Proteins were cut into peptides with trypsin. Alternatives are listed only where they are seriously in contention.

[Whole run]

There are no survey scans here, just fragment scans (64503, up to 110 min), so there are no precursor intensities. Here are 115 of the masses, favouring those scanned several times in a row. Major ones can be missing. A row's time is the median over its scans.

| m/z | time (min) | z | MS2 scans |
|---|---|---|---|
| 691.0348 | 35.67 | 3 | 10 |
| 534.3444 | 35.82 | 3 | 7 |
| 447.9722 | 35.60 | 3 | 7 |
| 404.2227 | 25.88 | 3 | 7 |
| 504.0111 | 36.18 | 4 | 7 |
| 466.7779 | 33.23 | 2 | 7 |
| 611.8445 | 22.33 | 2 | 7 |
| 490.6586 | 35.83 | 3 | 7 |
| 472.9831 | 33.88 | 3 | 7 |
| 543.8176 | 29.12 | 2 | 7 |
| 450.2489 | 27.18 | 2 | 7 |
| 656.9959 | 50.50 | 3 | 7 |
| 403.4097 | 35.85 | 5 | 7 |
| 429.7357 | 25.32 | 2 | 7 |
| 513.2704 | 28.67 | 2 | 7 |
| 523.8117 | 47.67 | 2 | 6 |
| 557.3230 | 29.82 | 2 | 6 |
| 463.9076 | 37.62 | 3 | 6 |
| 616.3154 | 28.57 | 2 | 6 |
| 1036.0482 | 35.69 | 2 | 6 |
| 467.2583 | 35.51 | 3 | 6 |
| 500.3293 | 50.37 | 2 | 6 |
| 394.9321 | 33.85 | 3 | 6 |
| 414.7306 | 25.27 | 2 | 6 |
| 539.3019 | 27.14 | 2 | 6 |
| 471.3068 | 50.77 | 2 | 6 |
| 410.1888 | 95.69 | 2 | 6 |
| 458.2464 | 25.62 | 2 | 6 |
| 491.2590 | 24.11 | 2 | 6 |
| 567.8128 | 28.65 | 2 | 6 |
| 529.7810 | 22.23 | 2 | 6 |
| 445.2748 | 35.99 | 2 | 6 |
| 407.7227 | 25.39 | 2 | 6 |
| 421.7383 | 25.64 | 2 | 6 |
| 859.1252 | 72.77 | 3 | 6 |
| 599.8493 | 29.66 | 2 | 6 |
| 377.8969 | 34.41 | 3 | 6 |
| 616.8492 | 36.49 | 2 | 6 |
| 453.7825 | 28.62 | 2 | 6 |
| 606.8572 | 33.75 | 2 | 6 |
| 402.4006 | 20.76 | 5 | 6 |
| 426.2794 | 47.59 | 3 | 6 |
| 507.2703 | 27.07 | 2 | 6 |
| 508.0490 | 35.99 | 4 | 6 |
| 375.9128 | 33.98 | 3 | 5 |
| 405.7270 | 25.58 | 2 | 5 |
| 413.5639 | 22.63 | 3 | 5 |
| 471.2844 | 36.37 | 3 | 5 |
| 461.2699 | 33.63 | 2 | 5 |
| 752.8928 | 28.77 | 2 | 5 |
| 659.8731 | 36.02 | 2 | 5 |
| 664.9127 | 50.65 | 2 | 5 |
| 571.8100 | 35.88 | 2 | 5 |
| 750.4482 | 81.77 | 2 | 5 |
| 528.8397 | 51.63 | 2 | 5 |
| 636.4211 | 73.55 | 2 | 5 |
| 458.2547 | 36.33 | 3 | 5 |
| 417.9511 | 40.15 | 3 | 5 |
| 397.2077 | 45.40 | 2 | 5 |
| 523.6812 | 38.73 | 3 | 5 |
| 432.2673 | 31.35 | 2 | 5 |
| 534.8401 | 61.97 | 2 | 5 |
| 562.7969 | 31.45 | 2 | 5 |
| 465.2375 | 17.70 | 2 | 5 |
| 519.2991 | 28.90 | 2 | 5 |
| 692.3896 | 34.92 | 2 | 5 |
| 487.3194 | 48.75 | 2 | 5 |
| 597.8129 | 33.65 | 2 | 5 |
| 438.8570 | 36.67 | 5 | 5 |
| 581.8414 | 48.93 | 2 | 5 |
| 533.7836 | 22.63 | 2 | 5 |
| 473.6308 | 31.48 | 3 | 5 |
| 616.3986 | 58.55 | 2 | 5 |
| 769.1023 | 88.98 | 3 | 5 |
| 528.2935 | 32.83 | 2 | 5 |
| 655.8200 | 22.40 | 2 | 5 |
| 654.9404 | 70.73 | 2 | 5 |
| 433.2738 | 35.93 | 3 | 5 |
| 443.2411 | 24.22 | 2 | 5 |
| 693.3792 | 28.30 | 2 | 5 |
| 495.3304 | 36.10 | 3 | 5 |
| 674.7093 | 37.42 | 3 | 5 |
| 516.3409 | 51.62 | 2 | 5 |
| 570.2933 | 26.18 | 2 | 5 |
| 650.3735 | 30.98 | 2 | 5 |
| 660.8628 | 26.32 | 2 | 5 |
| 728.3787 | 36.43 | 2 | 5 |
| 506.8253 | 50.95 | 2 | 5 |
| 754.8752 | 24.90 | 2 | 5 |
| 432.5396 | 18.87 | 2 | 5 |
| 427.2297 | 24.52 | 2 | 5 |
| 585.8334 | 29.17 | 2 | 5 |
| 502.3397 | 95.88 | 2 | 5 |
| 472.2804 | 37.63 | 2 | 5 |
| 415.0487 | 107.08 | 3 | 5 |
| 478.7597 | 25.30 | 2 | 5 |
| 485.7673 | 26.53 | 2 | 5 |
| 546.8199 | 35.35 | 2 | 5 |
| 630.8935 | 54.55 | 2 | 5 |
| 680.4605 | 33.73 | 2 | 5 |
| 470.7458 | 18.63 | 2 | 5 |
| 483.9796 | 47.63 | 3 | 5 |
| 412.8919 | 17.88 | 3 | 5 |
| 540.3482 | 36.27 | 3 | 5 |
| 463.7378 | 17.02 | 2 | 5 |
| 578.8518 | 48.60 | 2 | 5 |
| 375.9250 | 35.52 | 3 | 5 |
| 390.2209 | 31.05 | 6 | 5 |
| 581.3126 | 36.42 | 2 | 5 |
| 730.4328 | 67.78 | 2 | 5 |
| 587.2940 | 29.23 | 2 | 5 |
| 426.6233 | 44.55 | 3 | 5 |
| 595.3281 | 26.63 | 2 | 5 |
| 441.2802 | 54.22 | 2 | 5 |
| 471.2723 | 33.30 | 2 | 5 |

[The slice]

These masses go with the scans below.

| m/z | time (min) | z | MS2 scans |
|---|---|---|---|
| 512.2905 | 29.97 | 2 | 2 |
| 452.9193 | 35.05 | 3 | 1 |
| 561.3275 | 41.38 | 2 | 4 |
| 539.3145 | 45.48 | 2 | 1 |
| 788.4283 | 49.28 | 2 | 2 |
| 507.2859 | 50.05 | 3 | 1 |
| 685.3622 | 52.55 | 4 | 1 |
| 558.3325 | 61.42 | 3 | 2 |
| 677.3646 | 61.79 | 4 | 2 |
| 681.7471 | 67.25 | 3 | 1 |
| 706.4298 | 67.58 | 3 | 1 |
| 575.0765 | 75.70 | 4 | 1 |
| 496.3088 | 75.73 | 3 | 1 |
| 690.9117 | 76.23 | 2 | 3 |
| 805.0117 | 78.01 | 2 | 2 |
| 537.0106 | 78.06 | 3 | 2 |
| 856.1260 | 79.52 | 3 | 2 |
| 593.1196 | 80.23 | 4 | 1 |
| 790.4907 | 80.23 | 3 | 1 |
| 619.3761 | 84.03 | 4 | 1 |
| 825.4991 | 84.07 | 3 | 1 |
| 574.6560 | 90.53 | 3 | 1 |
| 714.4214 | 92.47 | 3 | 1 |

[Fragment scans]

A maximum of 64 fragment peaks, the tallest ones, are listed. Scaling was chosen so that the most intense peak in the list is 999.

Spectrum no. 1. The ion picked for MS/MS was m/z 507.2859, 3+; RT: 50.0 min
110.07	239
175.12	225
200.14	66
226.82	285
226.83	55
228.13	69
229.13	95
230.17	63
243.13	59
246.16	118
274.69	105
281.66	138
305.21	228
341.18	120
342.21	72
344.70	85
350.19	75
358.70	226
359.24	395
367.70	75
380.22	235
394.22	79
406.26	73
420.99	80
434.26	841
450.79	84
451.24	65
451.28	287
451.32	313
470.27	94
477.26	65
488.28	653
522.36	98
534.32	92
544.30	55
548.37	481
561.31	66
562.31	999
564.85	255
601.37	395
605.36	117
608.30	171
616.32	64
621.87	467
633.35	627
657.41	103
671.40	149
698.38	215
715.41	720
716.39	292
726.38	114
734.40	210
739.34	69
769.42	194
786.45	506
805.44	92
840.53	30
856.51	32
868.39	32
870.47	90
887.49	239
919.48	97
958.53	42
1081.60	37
Proposed peptide: (+304.21)-EQATANLEIAR
Confidence: 0.99
Assigned peaks: 175.12 y1 | 200.14 internal NL-CO | 228.13 internal NL | 229.13 y2-NH3 | 243.13 internal LE | 246.16 y2 | 305.21 intact tag | 342.21 y3-NH3 | 359.24 y3 | 406.26 a1 | 434.26 b1 | 470.27 y4-H2O | 488.28 y4 | 534.32 a2 | 544.30 b2-H2O | 562.31 b2 | 601.37 y5 | 605.36 a3 | 616.32 b3-NH3 | 633.35 b3 | 698.38 y6-NH3 | 715.41 y6 | 716.39 b4-H2O | 734.40 b4 | 769.42 y7-NH3 | 786.45 y7 | 805.44 b5 | 870.47 y8-NH3 | 887.49 y8 | 919.48 b6 | 958.53 y9

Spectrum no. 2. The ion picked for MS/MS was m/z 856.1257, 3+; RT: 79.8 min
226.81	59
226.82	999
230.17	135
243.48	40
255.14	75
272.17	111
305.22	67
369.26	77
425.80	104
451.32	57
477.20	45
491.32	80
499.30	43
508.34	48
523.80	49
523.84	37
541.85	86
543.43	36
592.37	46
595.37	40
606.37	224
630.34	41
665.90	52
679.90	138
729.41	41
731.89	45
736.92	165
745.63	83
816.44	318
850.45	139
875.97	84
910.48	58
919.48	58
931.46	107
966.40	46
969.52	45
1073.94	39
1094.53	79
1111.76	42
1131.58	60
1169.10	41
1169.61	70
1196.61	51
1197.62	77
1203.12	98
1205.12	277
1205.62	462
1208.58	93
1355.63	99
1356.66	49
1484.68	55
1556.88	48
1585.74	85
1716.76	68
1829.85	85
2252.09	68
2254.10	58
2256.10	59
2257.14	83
Proposed peptide: (+304.21)-K(+304.21)LMTEFNYN(+0.98)SVMQVPR
Confidence: 0.99
Assigned peaks: 255.14 y2-NH3 | 272.17 y2 | 305.22 intact tag | 369.26 b1²⁺ | 425.80 b2²⁺ | 491.32 b3²⁺ | 499.30 y4 | 541.85 b4²⁺ | 606.37 b5²⁺ | 630.34 y5 | 679.90 b6²⁺ | 729.41 y6 | 736.92 b7²⁺ | 816.44 y7 | 850.45 precursor-NH3³⁺ | 875.97 b9²⁺ | 910.48 b10-H2O²⁺ | 919.48 b10²⁺ | 931.46 y8 | 1094.53 y9 | 1196.61 b15²⁺ | 1208.58 y10 | 1355.63 y11 | 1484.68 y12 | 1585.74 y13 | 1716.76 y14 | 1829.85 y15

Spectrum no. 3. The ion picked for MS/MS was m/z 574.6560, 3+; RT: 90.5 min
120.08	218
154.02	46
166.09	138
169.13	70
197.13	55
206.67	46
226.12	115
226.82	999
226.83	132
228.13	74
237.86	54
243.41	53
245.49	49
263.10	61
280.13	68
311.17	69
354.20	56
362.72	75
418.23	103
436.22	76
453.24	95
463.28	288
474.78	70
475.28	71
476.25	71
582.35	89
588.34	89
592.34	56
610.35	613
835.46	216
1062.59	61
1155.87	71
Proposed peptide: (+304.21)-GTFPQLNLAPVNF
Confidence: 0.99
Assigned peaks: 120.08 imm F | 166.09 y1 | 169.13 internal PV-CO | 197.13 internal PV | 226.12 internal PQ | 228.13 internal LN | 263.10 y2-NH3 | 280.13 y2 | 311.17 internal PVN | 453.24 internal PQLN | 463.28 b2 | 476.25 y4 | 582.35 a3 | 592.34 b3-H2O | 610.35 b3 | 835.46 b5 | 1062.59 b7

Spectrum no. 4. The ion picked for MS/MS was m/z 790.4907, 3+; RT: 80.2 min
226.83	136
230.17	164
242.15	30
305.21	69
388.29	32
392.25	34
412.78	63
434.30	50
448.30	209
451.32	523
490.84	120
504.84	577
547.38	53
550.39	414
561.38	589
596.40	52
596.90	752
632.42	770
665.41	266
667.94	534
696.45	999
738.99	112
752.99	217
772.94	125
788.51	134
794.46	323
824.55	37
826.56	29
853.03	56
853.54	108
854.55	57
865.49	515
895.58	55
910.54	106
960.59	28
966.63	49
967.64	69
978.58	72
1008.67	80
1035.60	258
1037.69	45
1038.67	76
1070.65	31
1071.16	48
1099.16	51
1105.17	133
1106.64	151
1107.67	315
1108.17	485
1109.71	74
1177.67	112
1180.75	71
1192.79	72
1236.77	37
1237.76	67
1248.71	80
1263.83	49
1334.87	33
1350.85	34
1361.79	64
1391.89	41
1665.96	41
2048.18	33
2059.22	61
Proposed peptide: (+304.21)-SK(+304.21)AILAAAGIAEDVK(+304.21)
Confidence: 0.99
Assigned peaks: 242.15 internal AGI | 305.21 intact tag | 392.25 b1 | 412.78 b2²⁺ | 448.30 b3²⁺ | 451.32 y1 | 504.84 b4²⁺ | 550.39 y2 | 561.38 b5²⁺ | 596.90 b6²⁺ | 632.42 b7²⁺ | 665.41 y3 | 667.94 b8²⁺ | 696.45 b9²⁺ | 752.99 b10²⁺ | 788.51 b11²⁺ | 794.46 y4 | 824.55 b2 | 853.03 b12²⁺ | 853.54 b12²⁺ M+1 | 865.49 y5 | 895.58 b3 | 910.54 b13²⁺ | 978.58 y6 | 1008.67 b4 | 1035.60 y7 | 1106.64 y8 | 1177.67 y9 | 1192.79 b6 | 1248.71 y10 | 1263.83 b7 | 1334.87 b8 | 1361.79 y11 | 1391.89 b9

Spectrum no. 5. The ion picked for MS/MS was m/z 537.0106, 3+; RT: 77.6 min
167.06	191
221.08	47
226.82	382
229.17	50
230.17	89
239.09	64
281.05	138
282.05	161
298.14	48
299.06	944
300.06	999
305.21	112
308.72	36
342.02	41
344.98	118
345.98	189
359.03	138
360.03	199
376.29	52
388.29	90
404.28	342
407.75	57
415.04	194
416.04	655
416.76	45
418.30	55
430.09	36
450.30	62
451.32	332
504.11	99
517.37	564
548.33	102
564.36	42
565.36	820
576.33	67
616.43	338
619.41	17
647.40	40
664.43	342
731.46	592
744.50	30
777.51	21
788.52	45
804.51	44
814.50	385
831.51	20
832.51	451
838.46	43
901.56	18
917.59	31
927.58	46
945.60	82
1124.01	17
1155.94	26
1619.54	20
Proposed peptide: (+304.21)-VIVDTLVNK(+304.21)
Confidence: 0.99
Assigned peaks: 305.21 intact tag | 376.29 a1 | 404.28 b1 | 451.32 y1 | 517.37 b2 | 548.33 y2-NH3 | 565.36 y2 | 616.43 b3 | 647.40 y3-NH3 | 664.43 y3 | 731.46 b4 | 777.51 y4 | 804.51 a5 | 814.50 b5-H2O | 832.51 b5 | 917.59 a6 | 927.58 b6-H2O | 945.60 b6

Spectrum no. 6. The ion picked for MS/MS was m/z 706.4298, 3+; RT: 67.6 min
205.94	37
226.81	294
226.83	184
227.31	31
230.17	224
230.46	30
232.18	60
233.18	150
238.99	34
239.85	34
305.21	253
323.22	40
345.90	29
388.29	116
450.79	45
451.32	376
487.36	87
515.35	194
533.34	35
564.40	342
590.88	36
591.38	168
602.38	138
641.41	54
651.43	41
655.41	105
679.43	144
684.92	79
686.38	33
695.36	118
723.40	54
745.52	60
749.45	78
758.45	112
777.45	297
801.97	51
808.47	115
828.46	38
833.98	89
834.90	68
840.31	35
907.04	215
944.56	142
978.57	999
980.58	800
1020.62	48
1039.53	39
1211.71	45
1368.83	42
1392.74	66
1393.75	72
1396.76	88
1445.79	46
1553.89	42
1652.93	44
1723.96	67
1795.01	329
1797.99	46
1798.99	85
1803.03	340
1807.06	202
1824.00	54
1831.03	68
Proposed peptide: (+304.21)-PLSFK(+304.21)QEDIK(+304.21)
Confidence: 0.99
Assigned peaks: 305.21 intact tag | 451.32 y1 | 487.36 a2 | 515.35 b2 | 564.40 y2 | 591.38 b5²⁺ | 602.38 b3 | 655.41 b6²⁺ | 679.43 y3 | 684.92 y6²⁺ | 749.45 b4 | 758.45 y7²⁺ | 777.45 b8²⁺ | 801.97 y8²⁺ | 808.47 y4 | 833.98 b9²⁺ | 1368.83 y6 | 1553.89 b8

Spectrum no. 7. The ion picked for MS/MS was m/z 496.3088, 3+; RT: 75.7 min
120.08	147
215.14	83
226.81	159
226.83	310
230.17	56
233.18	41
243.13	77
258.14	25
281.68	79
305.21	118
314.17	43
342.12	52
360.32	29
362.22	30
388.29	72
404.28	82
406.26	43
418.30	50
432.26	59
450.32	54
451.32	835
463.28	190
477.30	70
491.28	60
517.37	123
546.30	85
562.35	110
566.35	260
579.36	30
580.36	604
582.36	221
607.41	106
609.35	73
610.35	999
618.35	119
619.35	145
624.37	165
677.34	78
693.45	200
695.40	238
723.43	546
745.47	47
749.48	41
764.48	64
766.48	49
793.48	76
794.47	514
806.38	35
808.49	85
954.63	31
Proposed peptide: (+304.21)-TGFLALEK(+304.21)
Confidence: 0.99
Assigned peaks: 120.08 imm F | 215.14 internal LE-CO | 243.13 internal LE | 281.68 y2-H2O²⁺ | 305.21 intact tag | 314.17 internal ALE | 406.26 b1 | 451.32 y1 | 463.28 b2 | 562.35 y2-H2O | 580.36 y2 | 582.36 a3 | 610.35 b3 | 693.45 y3 | 723.43 b4 | 764.48 y4 | 766.48 a5 | 794.47 b5

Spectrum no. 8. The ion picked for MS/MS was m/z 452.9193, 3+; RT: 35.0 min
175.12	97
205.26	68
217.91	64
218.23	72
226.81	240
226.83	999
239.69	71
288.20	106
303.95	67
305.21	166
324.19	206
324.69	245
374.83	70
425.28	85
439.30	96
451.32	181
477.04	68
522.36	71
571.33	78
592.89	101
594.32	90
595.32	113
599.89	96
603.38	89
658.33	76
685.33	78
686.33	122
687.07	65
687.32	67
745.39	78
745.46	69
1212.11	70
Proposed peptide: unassigned

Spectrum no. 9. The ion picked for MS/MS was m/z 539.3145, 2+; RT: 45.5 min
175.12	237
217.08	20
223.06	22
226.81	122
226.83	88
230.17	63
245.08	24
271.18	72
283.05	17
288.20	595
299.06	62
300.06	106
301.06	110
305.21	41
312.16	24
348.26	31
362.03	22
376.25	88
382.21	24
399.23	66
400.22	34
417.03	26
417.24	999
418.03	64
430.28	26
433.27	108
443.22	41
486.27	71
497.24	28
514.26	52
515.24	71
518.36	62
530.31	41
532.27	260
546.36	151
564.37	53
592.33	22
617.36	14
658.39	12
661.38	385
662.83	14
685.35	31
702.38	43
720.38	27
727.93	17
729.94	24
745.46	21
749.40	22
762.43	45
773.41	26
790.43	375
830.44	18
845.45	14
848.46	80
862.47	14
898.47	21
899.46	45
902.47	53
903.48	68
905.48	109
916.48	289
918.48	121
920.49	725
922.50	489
Proposed peptide: none found

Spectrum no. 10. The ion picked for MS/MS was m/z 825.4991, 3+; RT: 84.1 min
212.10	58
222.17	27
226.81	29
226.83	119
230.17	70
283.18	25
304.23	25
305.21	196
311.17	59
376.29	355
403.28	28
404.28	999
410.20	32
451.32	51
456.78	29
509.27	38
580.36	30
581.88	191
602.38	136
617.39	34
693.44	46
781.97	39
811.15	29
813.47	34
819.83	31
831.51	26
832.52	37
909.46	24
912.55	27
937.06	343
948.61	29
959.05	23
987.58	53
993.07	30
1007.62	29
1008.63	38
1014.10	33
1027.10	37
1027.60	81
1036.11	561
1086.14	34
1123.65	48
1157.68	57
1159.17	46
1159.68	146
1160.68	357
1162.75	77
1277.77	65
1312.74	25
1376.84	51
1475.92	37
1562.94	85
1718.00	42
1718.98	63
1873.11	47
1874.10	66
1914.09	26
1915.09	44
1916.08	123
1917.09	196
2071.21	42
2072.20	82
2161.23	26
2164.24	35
Proposed peptide: (+304.21)-VPTPNVSVVDLTVRLEK(+304.21)
Confidence: 0.99
Assigned peaks: 212.10 internal PN | 305.21 intact tag | 311.17 internal PNV | 376.29 a1 | 404.28 b1 | 410.20 internal PTPN | 451.32 y1 | 509.27 internal PTPNV | 580.36 y2 | 581.88 y7²⁺ | 602.38 b3 | 693.44 y3 | 781.97 y11²⁺ | 813.47 b5 | 819.83 precursor-NH3³⁺ | 831.51 y12²⁺ | 832.52 y4-NH3 | 912.55 b6 | 937.06 y14²⁺ | 948.61 y5 | 987.58 y15²⁺ | 1027.10 y16-H2O²⁺ | 1027.60 y16-NH3²⁺ | 1036.11 y16²⁺ | 1162.75 y7 | 1277.77 y8 | 1312.74 b10 | 1376.84 y9 | 1475.92 y10 | 1562.94 y11 | 1873.11 y14 | 1874.10 y14 M+1 | 2071.21 y16 | 2072.20 y16 M+1

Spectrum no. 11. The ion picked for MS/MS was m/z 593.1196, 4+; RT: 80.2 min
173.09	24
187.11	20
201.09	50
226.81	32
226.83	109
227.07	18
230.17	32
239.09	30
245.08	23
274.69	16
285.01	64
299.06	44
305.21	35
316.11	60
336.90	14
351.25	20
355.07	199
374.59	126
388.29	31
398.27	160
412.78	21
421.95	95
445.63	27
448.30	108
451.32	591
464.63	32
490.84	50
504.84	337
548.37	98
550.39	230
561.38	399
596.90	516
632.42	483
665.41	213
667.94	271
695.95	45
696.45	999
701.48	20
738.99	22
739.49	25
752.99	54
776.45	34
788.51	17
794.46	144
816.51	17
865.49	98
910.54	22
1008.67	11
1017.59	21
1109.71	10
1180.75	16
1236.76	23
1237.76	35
Same neutral mass as scan 4, in a different charge state and at about the same time. Shared peaks include scan 4's b10²⁺, b11²⁺, b13²⁺, y1, y2, y3, y4 and y5.
Proposed peptide: (+304.21)-SK(+304.21)AILAAAGIAEDVK(+304.21)
Confidence: 0.99
Assigned peaks: 173.09 internal AE-CO | 201.09 internal AE | 227.07 internal ED-H2O | 245.08 internal ED | 305.21 intact tag | 316.11 internal AED | 412.78 b2²⁺ | 448.30 b3²⁺ | 451.32 y1 | 504.84 b4²⁺ | 550.39 y2 | 561.38 b5²⁺ | 596.90 b6²⁺ | 632.42 b7²⁺ | 665.41 y3 | 667.94 b8²⁺ | 696.45 b9²⁺ | 752.99 b10²⁺ | 776.45 y4-H2O | 788.51 b11²⁺ | 794.46 y4 | 865.49 y5 | 910.54 b13²⁺ | 1008.67 b4 | 1017.59 y7-H2O

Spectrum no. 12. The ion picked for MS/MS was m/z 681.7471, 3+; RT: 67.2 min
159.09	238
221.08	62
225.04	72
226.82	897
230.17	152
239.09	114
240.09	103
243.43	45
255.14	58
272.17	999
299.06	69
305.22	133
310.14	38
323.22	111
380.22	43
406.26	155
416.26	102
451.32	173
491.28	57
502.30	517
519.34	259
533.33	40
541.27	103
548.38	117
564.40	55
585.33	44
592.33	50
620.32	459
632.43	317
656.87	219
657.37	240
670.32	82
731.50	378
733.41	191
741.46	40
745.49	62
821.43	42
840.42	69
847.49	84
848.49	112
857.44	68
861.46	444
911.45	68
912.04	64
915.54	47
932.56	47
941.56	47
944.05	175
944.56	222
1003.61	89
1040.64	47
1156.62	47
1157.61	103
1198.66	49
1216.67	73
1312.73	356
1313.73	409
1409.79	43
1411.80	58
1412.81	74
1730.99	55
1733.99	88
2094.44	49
Proposed peptide: (+304.21)-TLIVPPDAPMRPK(+304.21)
Confidence: 0.99
Assigned peaks: 305.22 intact tag | 310.14 internal PPD | 406.26 b1 | 451.32 y1 | 502.30 y6²⁺ | 519.34 b2 | 548.38 y2 | 632.43 b3 | 656.87 y9²⁺ | 657.37 y9²⁺ M+1 | 731.50 b4 | 915.54 y5-NH3 | 932.56 y5 | 1003.61 y6 | 1198.66 y8-NH3 | 1312.73 y9 | 1313.73 y9 M+1 | 1411.80 y10 | 1412.81 y10 M+1

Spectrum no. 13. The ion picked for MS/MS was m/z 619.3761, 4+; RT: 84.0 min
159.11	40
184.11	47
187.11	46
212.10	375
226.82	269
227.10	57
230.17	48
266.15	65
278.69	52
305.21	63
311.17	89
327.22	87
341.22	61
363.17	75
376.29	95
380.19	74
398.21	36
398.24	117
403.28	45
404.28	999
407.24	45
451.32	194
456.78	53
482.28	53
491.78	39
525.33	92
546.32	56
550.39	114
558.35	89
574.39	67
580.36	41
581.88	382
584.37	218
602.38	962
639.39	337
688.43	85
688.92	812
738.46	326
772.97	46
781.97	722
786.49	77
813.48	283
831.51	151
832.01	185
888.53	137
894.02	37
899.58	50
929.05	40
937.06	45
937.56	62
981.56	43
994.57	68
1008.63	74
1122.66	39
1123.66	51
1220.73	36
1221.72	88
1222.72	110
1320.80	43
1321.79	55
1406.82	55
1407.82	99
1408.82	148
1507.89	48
Same neutral mass as scan 10, in a different charge state and at about the same time. The peaks in common include scan 10's b3, b5, y1, y2, y7²⁺, y11²⁺, y12²⁺ and y14²⁺.
Proposed peptide: (+304.21)-VPTPNVSVVDLTVRLEK(+304.21)
Confidence: 0.99
Assigned peaks: 159.11 internal VS-CO | 184.11 internal PN-CO | 187.11 internal VS | 212.10 internal PN | 305.21 intact tag | 311.17 internal PNV | 376.29 a1 | 398.21 internal PNVS | 404.28 b1 | 451.32 y1 | 525.33 y6²⁺ | 574.39 a3 | 580.36 y2 | 581.88 y7²⁺ | 584.37 b3-H2O | 602.38 b3 | 639.39 y8²⁺ | 688.92 y9²⁺ | 738.46 y10²⁺ | 772.97 y11-H2O²⁺ | 781.97 y11²⁺ | 813.48 b5 | 831.51 y12²⁺ | 832.01 y12²⁺ M+1 | 888.53 y13²⁺ | 937.06 y14²⁺ | 937.56 y14²⁺ M+1 | 981.56 b7-H2O | 1407.82 b11-H2O | 1408.82 b11-H2O M+1

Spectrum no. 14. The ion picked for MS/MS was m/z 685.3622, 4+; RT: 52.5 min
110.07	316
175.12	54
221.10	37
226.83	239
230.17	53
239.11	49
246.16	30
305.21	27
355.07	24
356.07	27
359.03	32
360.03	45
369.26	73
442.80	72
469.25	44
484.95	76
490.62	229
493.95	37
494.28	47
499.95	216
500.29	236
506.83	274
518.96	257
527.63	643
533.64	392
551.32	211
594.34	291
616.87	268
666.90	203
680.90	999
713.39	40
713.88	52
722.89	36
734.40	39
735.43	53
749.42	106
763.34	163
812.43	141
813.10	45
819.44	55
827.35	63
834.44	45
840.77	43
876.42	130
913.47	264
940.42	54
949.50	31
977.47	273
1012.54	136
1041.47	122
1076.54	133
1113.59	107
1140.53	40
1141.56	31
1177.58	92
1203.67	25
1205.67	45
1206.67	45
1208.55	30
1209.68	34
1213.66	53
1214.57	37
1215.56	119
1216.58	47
Proposed peptide: (+304.21)-K(+304.21)FQYGQHTVTLETGM(+15.99)M(+15.99)AR
Confidence: 0.99
Assigned peaks: 110.07 imm H | 175.12 y1 | 246.16 y2 | 305.21 intact tag | 369.26 b1²⁺ | 442.80 b2²⁺ | 499.95 b7³⁺ | 500.29 b7³⁺ M+1 | 506.83 b3²⁺ | 533.64 b8³⁺ | 616.87 b5²⁺ | 680.90 b6²⁺ | 749.42 b7²⁺ | 763.34 y7-CH4SO | 827.35 y7 | 876.42 y8-CH4SO | 913.47 precursor³⁺ | 940.42 y8 | 977.47 y9-CH4SO | 1041.47 y9 | 1076.54 y10-CH4SO | 1140.53 y10 | 1177.58 y11-CH4SO

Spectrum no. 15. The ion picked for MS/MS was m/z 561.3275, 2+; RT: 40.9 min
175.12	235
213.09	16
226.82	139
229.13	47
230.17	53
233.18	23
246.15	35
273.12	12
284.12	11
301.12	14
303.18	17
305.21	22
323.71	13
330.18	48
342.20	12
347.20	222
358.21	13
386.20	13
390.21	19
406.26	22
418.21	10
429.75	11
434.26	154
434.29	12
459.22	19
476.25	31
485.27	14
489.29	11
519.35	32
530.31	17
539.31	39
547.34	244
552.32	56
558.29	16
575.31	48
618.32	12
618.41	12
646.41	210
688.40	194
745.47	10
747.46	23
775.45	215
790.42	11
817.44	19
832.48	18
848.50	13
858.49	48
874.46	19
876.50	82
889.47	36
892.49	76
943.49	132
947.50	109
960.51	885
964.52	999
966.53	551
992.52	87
Proposed peptide: (+304.21)-EIVETAR
Confidence: 0.99
Assigned peaks: 175.12 y1 | 229.13 y2-NH3 | 246.15 y2 | 305.21 intact tag | 330.18 y3-NH3 | 342.20 internal IVE | 347.20 y3 | 406.26 a1 | 434.26 b1 | 459.22 y4-NH3 | 476.25 y4 | 519.35 a2 | 547.34 b2 | 552.32 precursor-H2O²⁺ | 558.29 y5-NH3 | 575.31 y5 | 618.41 a3 | 646.41 b3 | 688.40 y6 | 747.46 a4 | 775.45 b4 | 848.50 a5 | 858.49 b5-H2O | 876.50 b5

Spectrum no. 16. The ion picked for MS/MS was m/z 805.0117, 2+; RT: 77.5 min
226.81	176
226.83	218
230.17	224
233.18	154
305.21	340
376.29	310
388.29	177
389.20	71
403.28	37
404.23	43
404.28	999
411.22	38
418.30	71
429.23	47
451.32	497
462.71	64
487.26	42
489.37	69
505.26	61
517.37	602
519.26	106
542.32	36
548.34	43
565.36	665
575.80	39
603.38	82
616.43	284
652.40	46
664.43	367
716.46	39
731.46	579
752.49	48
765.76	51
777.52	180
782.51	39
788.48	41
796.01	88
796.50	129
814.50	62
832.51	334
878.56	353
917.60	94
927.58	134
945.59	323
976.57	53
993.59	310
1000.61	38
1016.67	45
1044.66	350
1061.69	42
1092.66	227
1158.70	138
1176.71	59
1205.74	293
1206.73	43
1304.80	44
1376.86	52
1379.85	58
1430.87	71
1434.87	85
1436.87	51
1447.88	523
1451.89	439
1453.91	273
Same neutral mass as scan 5, at another charge and at about the same time. The peaks in common include scan 5's b3, b4, b5, b6, y1, y2, y3 and y4.
Proposed peptide: (+304.21)-VIVDTLVNK(+304.21)
Confidence: 0.99
Assigned peaks: 305.21 intact tag | 376.29 a1 | 404.28 b1 | 429.23 internal IVDT | 451.32 y1 | 489.37 a2 | 517.37 b2 | 548.34 y2-NH3 | 565.36 y2 | 603.38 y8²⁺ | 616.43 b3 | 664.43 y3 | 731.46 b4 | 777.52 y4 | 796.01 precursor-H2O²⁺ | 796.50 precursor-NH3²⁺ | 814.50 b5-H2O | 832.51 b5 | 878.56 y5 | 917.60 a6 | 927.58 b6-H2O | 945.59 b6 | 976.57 y6-NH3 | 993.59 y6 | 1044.66 b7 | 1092.66 y7 | 1158.70 b8 | 1205.74 y8

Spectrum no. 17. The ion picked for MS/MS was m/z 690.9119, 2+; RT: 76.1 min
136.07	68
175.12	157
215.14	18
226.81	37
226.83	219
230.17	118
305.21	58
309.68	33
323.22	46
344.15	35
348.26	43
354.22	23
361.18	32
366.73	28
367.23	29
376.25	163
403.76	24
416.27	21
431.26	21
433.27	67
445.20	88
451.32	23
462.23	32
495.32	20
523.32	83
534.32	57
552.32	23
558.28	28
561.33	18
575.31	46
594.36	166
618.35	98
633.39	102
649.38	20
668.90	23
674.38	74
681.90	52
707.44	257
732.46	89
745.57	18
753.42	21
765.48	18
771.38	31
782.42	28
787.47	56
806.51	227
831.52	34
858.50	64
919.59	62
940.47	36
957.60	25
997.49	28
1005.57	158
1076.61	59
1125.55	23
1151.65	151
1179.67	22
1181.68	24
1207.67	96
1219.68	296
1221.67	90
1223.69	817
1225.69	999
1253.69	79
Proposed peptide: (+304.21)-AFAIVITGER
Confidence: 0.99
Assigned peaks: 175.12 y1 | 305.21 intact tag | 344.15 y3-NH3 | 348.26 a1 | 361.18 y3 | 376.25 b1 | 431.26 internal FAIV | 445.20 y4-NH3 | 462.23 y4 | 495.32 a2 | 523.32 b2 | 558.28 y5-NH3 | 575.31 y5 | 594.36 b3 | 674.38 y6 | 681.90 precursor-H2O²⁺ | 707.44 b4 | 787.47 y7 | 806.51 b5 | 858.50 y8 | 919.59 b6 | 1005.57 y9
Probably co-isolated: (+304.21)-TQVVVLGAGPAGYSAAFR/3 at m/z 690.05, with 534.32 b2 | 633.39 b3 | 732.46 b4 | 771.38 y7 | 831.52 b5

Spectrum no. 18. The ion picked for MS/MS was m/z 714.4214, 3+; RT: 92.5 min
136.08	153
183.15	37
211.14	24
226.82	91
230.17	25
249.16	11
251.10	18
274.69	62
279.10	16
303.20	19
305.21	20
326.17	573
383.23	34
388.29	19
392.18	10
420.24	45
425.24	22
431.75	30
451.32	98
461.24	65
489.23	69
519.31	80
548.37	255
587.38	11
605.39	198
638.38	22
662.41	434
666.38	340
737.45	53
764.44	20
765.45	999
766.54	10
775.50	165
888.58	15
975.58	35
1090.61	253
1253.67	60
Proposed peptide: (+304.21)-DVFVPIDYIIGGPK(+304.21)
Confidence: 0.99
Assigned peaks: 136.08 imm Y | 183.15 internal PI-CO | 211.14 internal PI | 251.10 internal DY-CO | 274.69 y2²⁺ | 279.10 internal DY | 303.20 y3²⁺ | 305.21 intact tag | 326.17 internal PID | 392.18 internal IDY | 420.24 b1 | 425.24 internal VPID | 451.32 y1 | 489.23 internal PIDY | 519.31 b2 | 548.37 y2 | 587.38 y3-H2O | 605.39 y3 | 638.38 a3 | 662.41 y4 | 666.38 b3 | 737.45 a4 | 765.45 b4 | 775.50 y5 | 888.58 y6 | 975.58 b6 | 1090.61 b7 | 1253.67 b8

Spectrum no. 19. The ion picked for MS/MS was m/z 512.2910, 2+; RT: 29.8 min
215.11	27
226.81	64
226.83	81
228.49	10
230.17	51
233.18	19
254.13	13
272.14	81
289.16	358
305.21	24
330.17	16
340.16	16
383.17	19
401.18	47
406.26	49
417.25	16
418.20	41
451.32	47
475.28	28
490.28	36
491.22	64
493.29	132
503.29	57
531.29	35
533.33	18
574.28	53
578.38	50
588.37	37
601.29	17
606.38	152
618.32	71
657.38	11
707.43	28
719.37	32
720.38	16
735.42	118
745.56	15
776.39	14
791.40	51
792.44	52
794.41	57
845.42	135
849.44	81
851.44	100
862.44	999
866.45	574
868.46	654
Proposed peptide: (+304.21)-TSIEGGR
Confidence: 0.99
Assigned peaks: 215.11 y2-NH3 | 272.14 y3-NH3 | 289.16 y3 | 305.21 intact tag | 330.17 internal SIE | 401.18 y4-NH3 | 406.26 b1 | 418.20 y4 | 475.28 b2-H2O | 493.29 b2 | 503.29 precursor-H2O²⁺ | 531.29 y5 | 578.38 a3 | 588.37 b3-H2O | 601.29 y6-NH3 | 606.38 b3 | 618.32 y6 | 707.43 a4 | 735.42 b4 | 792.44 b5

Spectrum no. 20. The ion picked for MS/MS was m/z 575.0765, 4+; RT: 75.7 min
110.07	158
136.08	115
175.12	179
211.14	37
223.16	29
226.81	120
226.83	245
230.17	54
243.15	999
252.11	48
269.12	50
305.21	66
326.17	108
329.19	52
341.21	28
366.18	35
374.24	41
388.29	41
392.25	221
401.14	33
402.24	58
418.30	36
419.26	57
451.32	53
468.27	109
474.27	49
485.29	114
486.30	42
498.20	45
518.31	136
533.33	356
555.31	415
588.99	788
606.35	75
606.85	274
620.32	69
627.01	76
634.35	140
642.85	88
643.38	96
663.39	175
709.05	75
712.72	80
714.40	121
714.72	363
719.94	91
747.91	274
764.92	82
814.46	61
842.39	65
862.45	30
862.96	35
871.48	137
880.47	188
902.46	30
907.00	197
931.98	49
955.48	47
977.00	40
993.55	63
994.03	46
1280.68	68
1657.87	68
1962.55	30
Proposed peptide: (+304.21)-LDNRPLAQLLQMDGPRR
Confidence: 0.99
Assigned peaks: 175.12 y1 | 211.14 internal PL | 243.15 y4²⁺ | 305.21 intact tag | 366.18 y6²⁺ | 402.24 b4²⁺ | 418.30 b1 | 468.27 y4-NH3 | 485.29 y4 | 533.33 b2 | 588.99 y15³⁺ | 606.85 b8²⁺ | 642.85 y11²⁺ | 663.39 b9²⁺ | 719.94 b10²⁺ | 747.91 y13²⁺ | 842.39 y7-NH3 | 907.00 b13²⁺ | 931.98 y16-NH3²⁺ | 955.48 y8-NH3

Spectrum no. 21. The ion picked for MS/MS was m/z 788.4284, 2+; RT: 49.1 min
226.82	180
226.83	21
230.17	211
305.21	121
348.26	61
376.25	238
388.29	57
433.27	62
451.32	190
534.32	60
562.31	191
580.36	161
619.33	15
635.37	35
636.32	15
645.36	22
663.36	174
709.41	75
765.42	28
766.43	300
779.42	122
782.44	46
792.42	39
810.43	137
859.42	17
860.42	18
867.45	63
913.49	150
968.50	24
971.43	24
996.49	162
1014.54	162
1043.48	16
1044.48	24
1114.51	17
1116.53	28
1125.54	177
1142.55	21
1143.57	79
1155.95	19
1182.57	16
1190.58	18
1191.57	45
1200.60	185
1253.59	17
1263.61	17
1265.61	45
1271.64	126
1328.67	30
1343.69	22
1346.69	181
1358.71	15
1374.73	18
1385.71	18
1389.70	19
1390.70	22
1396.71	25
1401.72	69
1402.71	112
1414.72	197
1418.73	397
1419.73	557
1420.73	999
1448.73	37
Proposed peptide: (+304.21)-AGETFGEEK(+304.21)
Confidence: 0.99
Assigned peaks: 305.21 intact tag | 348.26 a1 | 376.25 b1 | 433.27 b2 | 451.32 y1 | 534.32 a3 | 562.31 b3 | 580.36 y2 | 635.37 a4 | 645.36 b4-H2O | 663.36 b4 | 709.41 y3 | 766.43 y4 | 779.42 precursor-H2O²⁺ | 782.44 a5 | 792.42 b5-H2O | 810.43 b5 | 867.45 b6 | 913.49 y5 | 968.50 a7 | 996.49 b7 | 1014.54 y6 | 1125.54 b8 | 1200.60 y8

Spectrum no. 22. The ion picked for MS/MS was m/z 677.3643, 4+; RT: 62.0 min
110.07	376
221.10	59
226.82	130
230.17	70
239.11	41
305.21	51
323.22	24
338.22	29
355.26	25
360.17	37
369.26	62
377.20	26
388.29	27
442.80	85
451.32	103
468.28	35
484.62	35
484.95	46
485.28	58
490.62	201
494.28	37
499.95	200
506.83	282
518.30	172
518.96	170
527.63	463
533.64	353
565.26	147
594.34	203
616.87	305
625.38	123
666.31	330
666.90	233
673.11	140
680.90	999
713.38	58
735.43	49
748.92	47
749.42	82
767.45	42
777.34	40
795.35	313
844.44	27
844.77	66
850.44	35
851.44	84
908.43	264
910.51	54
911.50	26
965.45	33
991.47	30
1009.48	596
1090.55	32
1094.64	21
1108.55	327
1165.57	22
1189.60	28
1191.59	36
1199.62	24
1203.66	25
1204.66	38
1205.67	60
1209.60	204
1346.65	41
Relative to scan 14, this peptide measures about 31.99 Da lighter. Recurring here: scan 14's b1²⁺, b2²⁺, b3²⁺, b5²⁺, b6²⁺, b7²⁺, b7³⁺ and b8³⁺. Shifted by that mass: scan 14's y7 to 795.35, y8 to 908.43, y9 to 1009.48, y10 to 1108.55.
Proposed peptide: (+304.21)-K(+304.21)FQYGQHTVTLETGMMAR
Confidence: 0.99
Assigned peaks: 110.07 imm H | 221.10 internal HT-H2O | 239.11 internal HT | 305.21 intact tag | 360.17 y3-NH3 | 369.26 b1²⁺ | 377.20 y3 | 442.80 b2²⁺ | 499.95 b7³⁺ | 506.83 b3²⁺ | 533.64 b8³⁺ | 565.26 y5 | 616.87 b5²⁺ | 666.31 y6 | 673.11 precursor-NH3⁴⁺ | 680.90 b6²⁺ | 749.42 b7²⁺ | 777.34 y7-H2O | 795.35 y7 | 844.77 b17³⁺ | 908.43 y8 | 991.47 y9-H2O | 1009.48 y9 | 1108.55 y10 | 1191.59 y11-H2O | 1209.60 y11 | 1346.65 y12

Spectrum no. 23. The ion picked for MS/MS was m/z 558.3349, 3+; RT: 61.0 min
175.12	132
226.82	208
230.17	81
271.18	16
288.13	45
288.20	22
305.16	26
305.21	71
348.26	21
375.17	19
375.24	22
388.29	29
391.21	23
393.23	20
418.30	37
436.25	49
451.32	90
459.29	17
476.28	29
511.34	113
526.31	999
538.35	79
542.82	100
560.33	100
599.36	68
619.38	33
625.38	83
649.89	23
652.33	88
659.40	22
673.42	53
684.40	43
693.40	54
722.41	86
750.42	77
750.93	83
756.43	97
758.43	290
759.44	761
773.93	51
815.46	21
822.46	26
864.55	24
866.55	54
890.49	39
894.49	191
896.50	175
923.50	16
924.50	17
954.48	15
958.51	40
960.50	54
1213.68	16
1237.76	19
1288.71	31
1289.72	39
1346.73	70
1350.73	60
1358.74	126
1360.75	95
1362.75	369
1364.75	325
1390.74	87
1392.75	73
Proposed peptide: (+304.21)-MTDK(+304.21)LTSLR
Confidence: 0.90
Assigned peaks: 175.12 y1 | 271.18 y2-NH3 | 288.20 y2 | 305.21 intact tag | 375.24 y3 | 436.25 b1 | 476.28 y4 | 511.34 y6²⁺ | 542.82 b4²⁺ | 560.33 y7-NH3²⁺ | 599.36 b5²⁺ | 619.38 y8²⁺ | 649.89 b6²⁺ | 652.33 b3 | 684.40 b7-H2O²⁺ | 693.40 b7²⁺ | 1237.76 y8

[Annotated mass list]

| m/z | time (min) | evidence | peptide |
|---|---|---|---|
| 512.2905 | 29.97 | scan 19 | (+304.21)-TSIEGGR |
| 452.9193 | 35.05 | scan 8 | not assigned |
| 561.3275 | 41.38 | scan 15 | (+304.21)-EIVETAR |
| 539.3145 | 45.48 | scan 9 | not assigned |
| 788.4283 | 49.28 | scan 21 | (+304.21)-AGETFGEEK(+304.21) |
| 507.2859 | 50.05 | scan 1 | (+304.21)-EQATANLEIAR |
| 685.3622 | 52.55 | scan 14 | (+304.21)-K(+304.21)FQYGQHTVTLETGM(+15.99)M(+15.99)AR |
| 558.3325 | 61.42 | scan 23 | (+304.21)-MTDK(+304.21)LTSLR |
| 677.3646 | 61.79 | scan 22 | (+304.21)-K(+304.21)FQYGQHTVTLETGMMAR |
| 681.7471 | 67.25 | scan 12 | (+304.21)-TLIVPPDAPMRPK(+304.21) |
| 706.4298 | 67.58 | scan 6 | (+304.21)-PLSFK(+304.21)QEDIK(+304.21) |
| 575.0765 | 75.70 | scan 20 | (+304.21)-LDNRPLAQLLQMDGPRR |
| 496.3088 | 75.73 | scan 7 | (+304.21)-TGFLALEK(+304.21) |
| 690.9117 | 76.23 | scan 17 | (+304.21)-AFAIVITGER |
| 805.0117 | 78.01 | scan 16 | (+304.21)-VIVDTLVNK(+304.21) |
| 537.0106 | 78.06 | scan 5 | (+304.21)-VIVDTLVNK(+304.21) |
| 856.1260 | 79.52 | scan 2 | (+304.21)-K(+304.21)LMTEFNYN(+0.98)SVMQVPR |
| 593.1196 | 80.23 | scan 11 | (+304.21)-SK(+304.21)AILAAAGIAEDVK(+304.21) |
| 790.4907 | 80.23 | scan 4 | (+304.21)-SK(+304.21)AILAAAGIAEDVK(+304.21) |
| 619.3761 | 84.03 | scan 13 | (+304.21)-VPTPNVSVVDLTVRLEK(+304.21) |
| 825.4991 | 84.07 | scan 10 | (+304.21)-VPTPNVSVVDLTVRLEK(+304.21) |
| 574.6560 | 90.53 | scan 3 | (+304.21)-GTFPQLNLAPVNF |
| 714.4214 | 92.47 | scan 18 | (+304.21)-DVFVPIDYIIGGPK(+304.21) |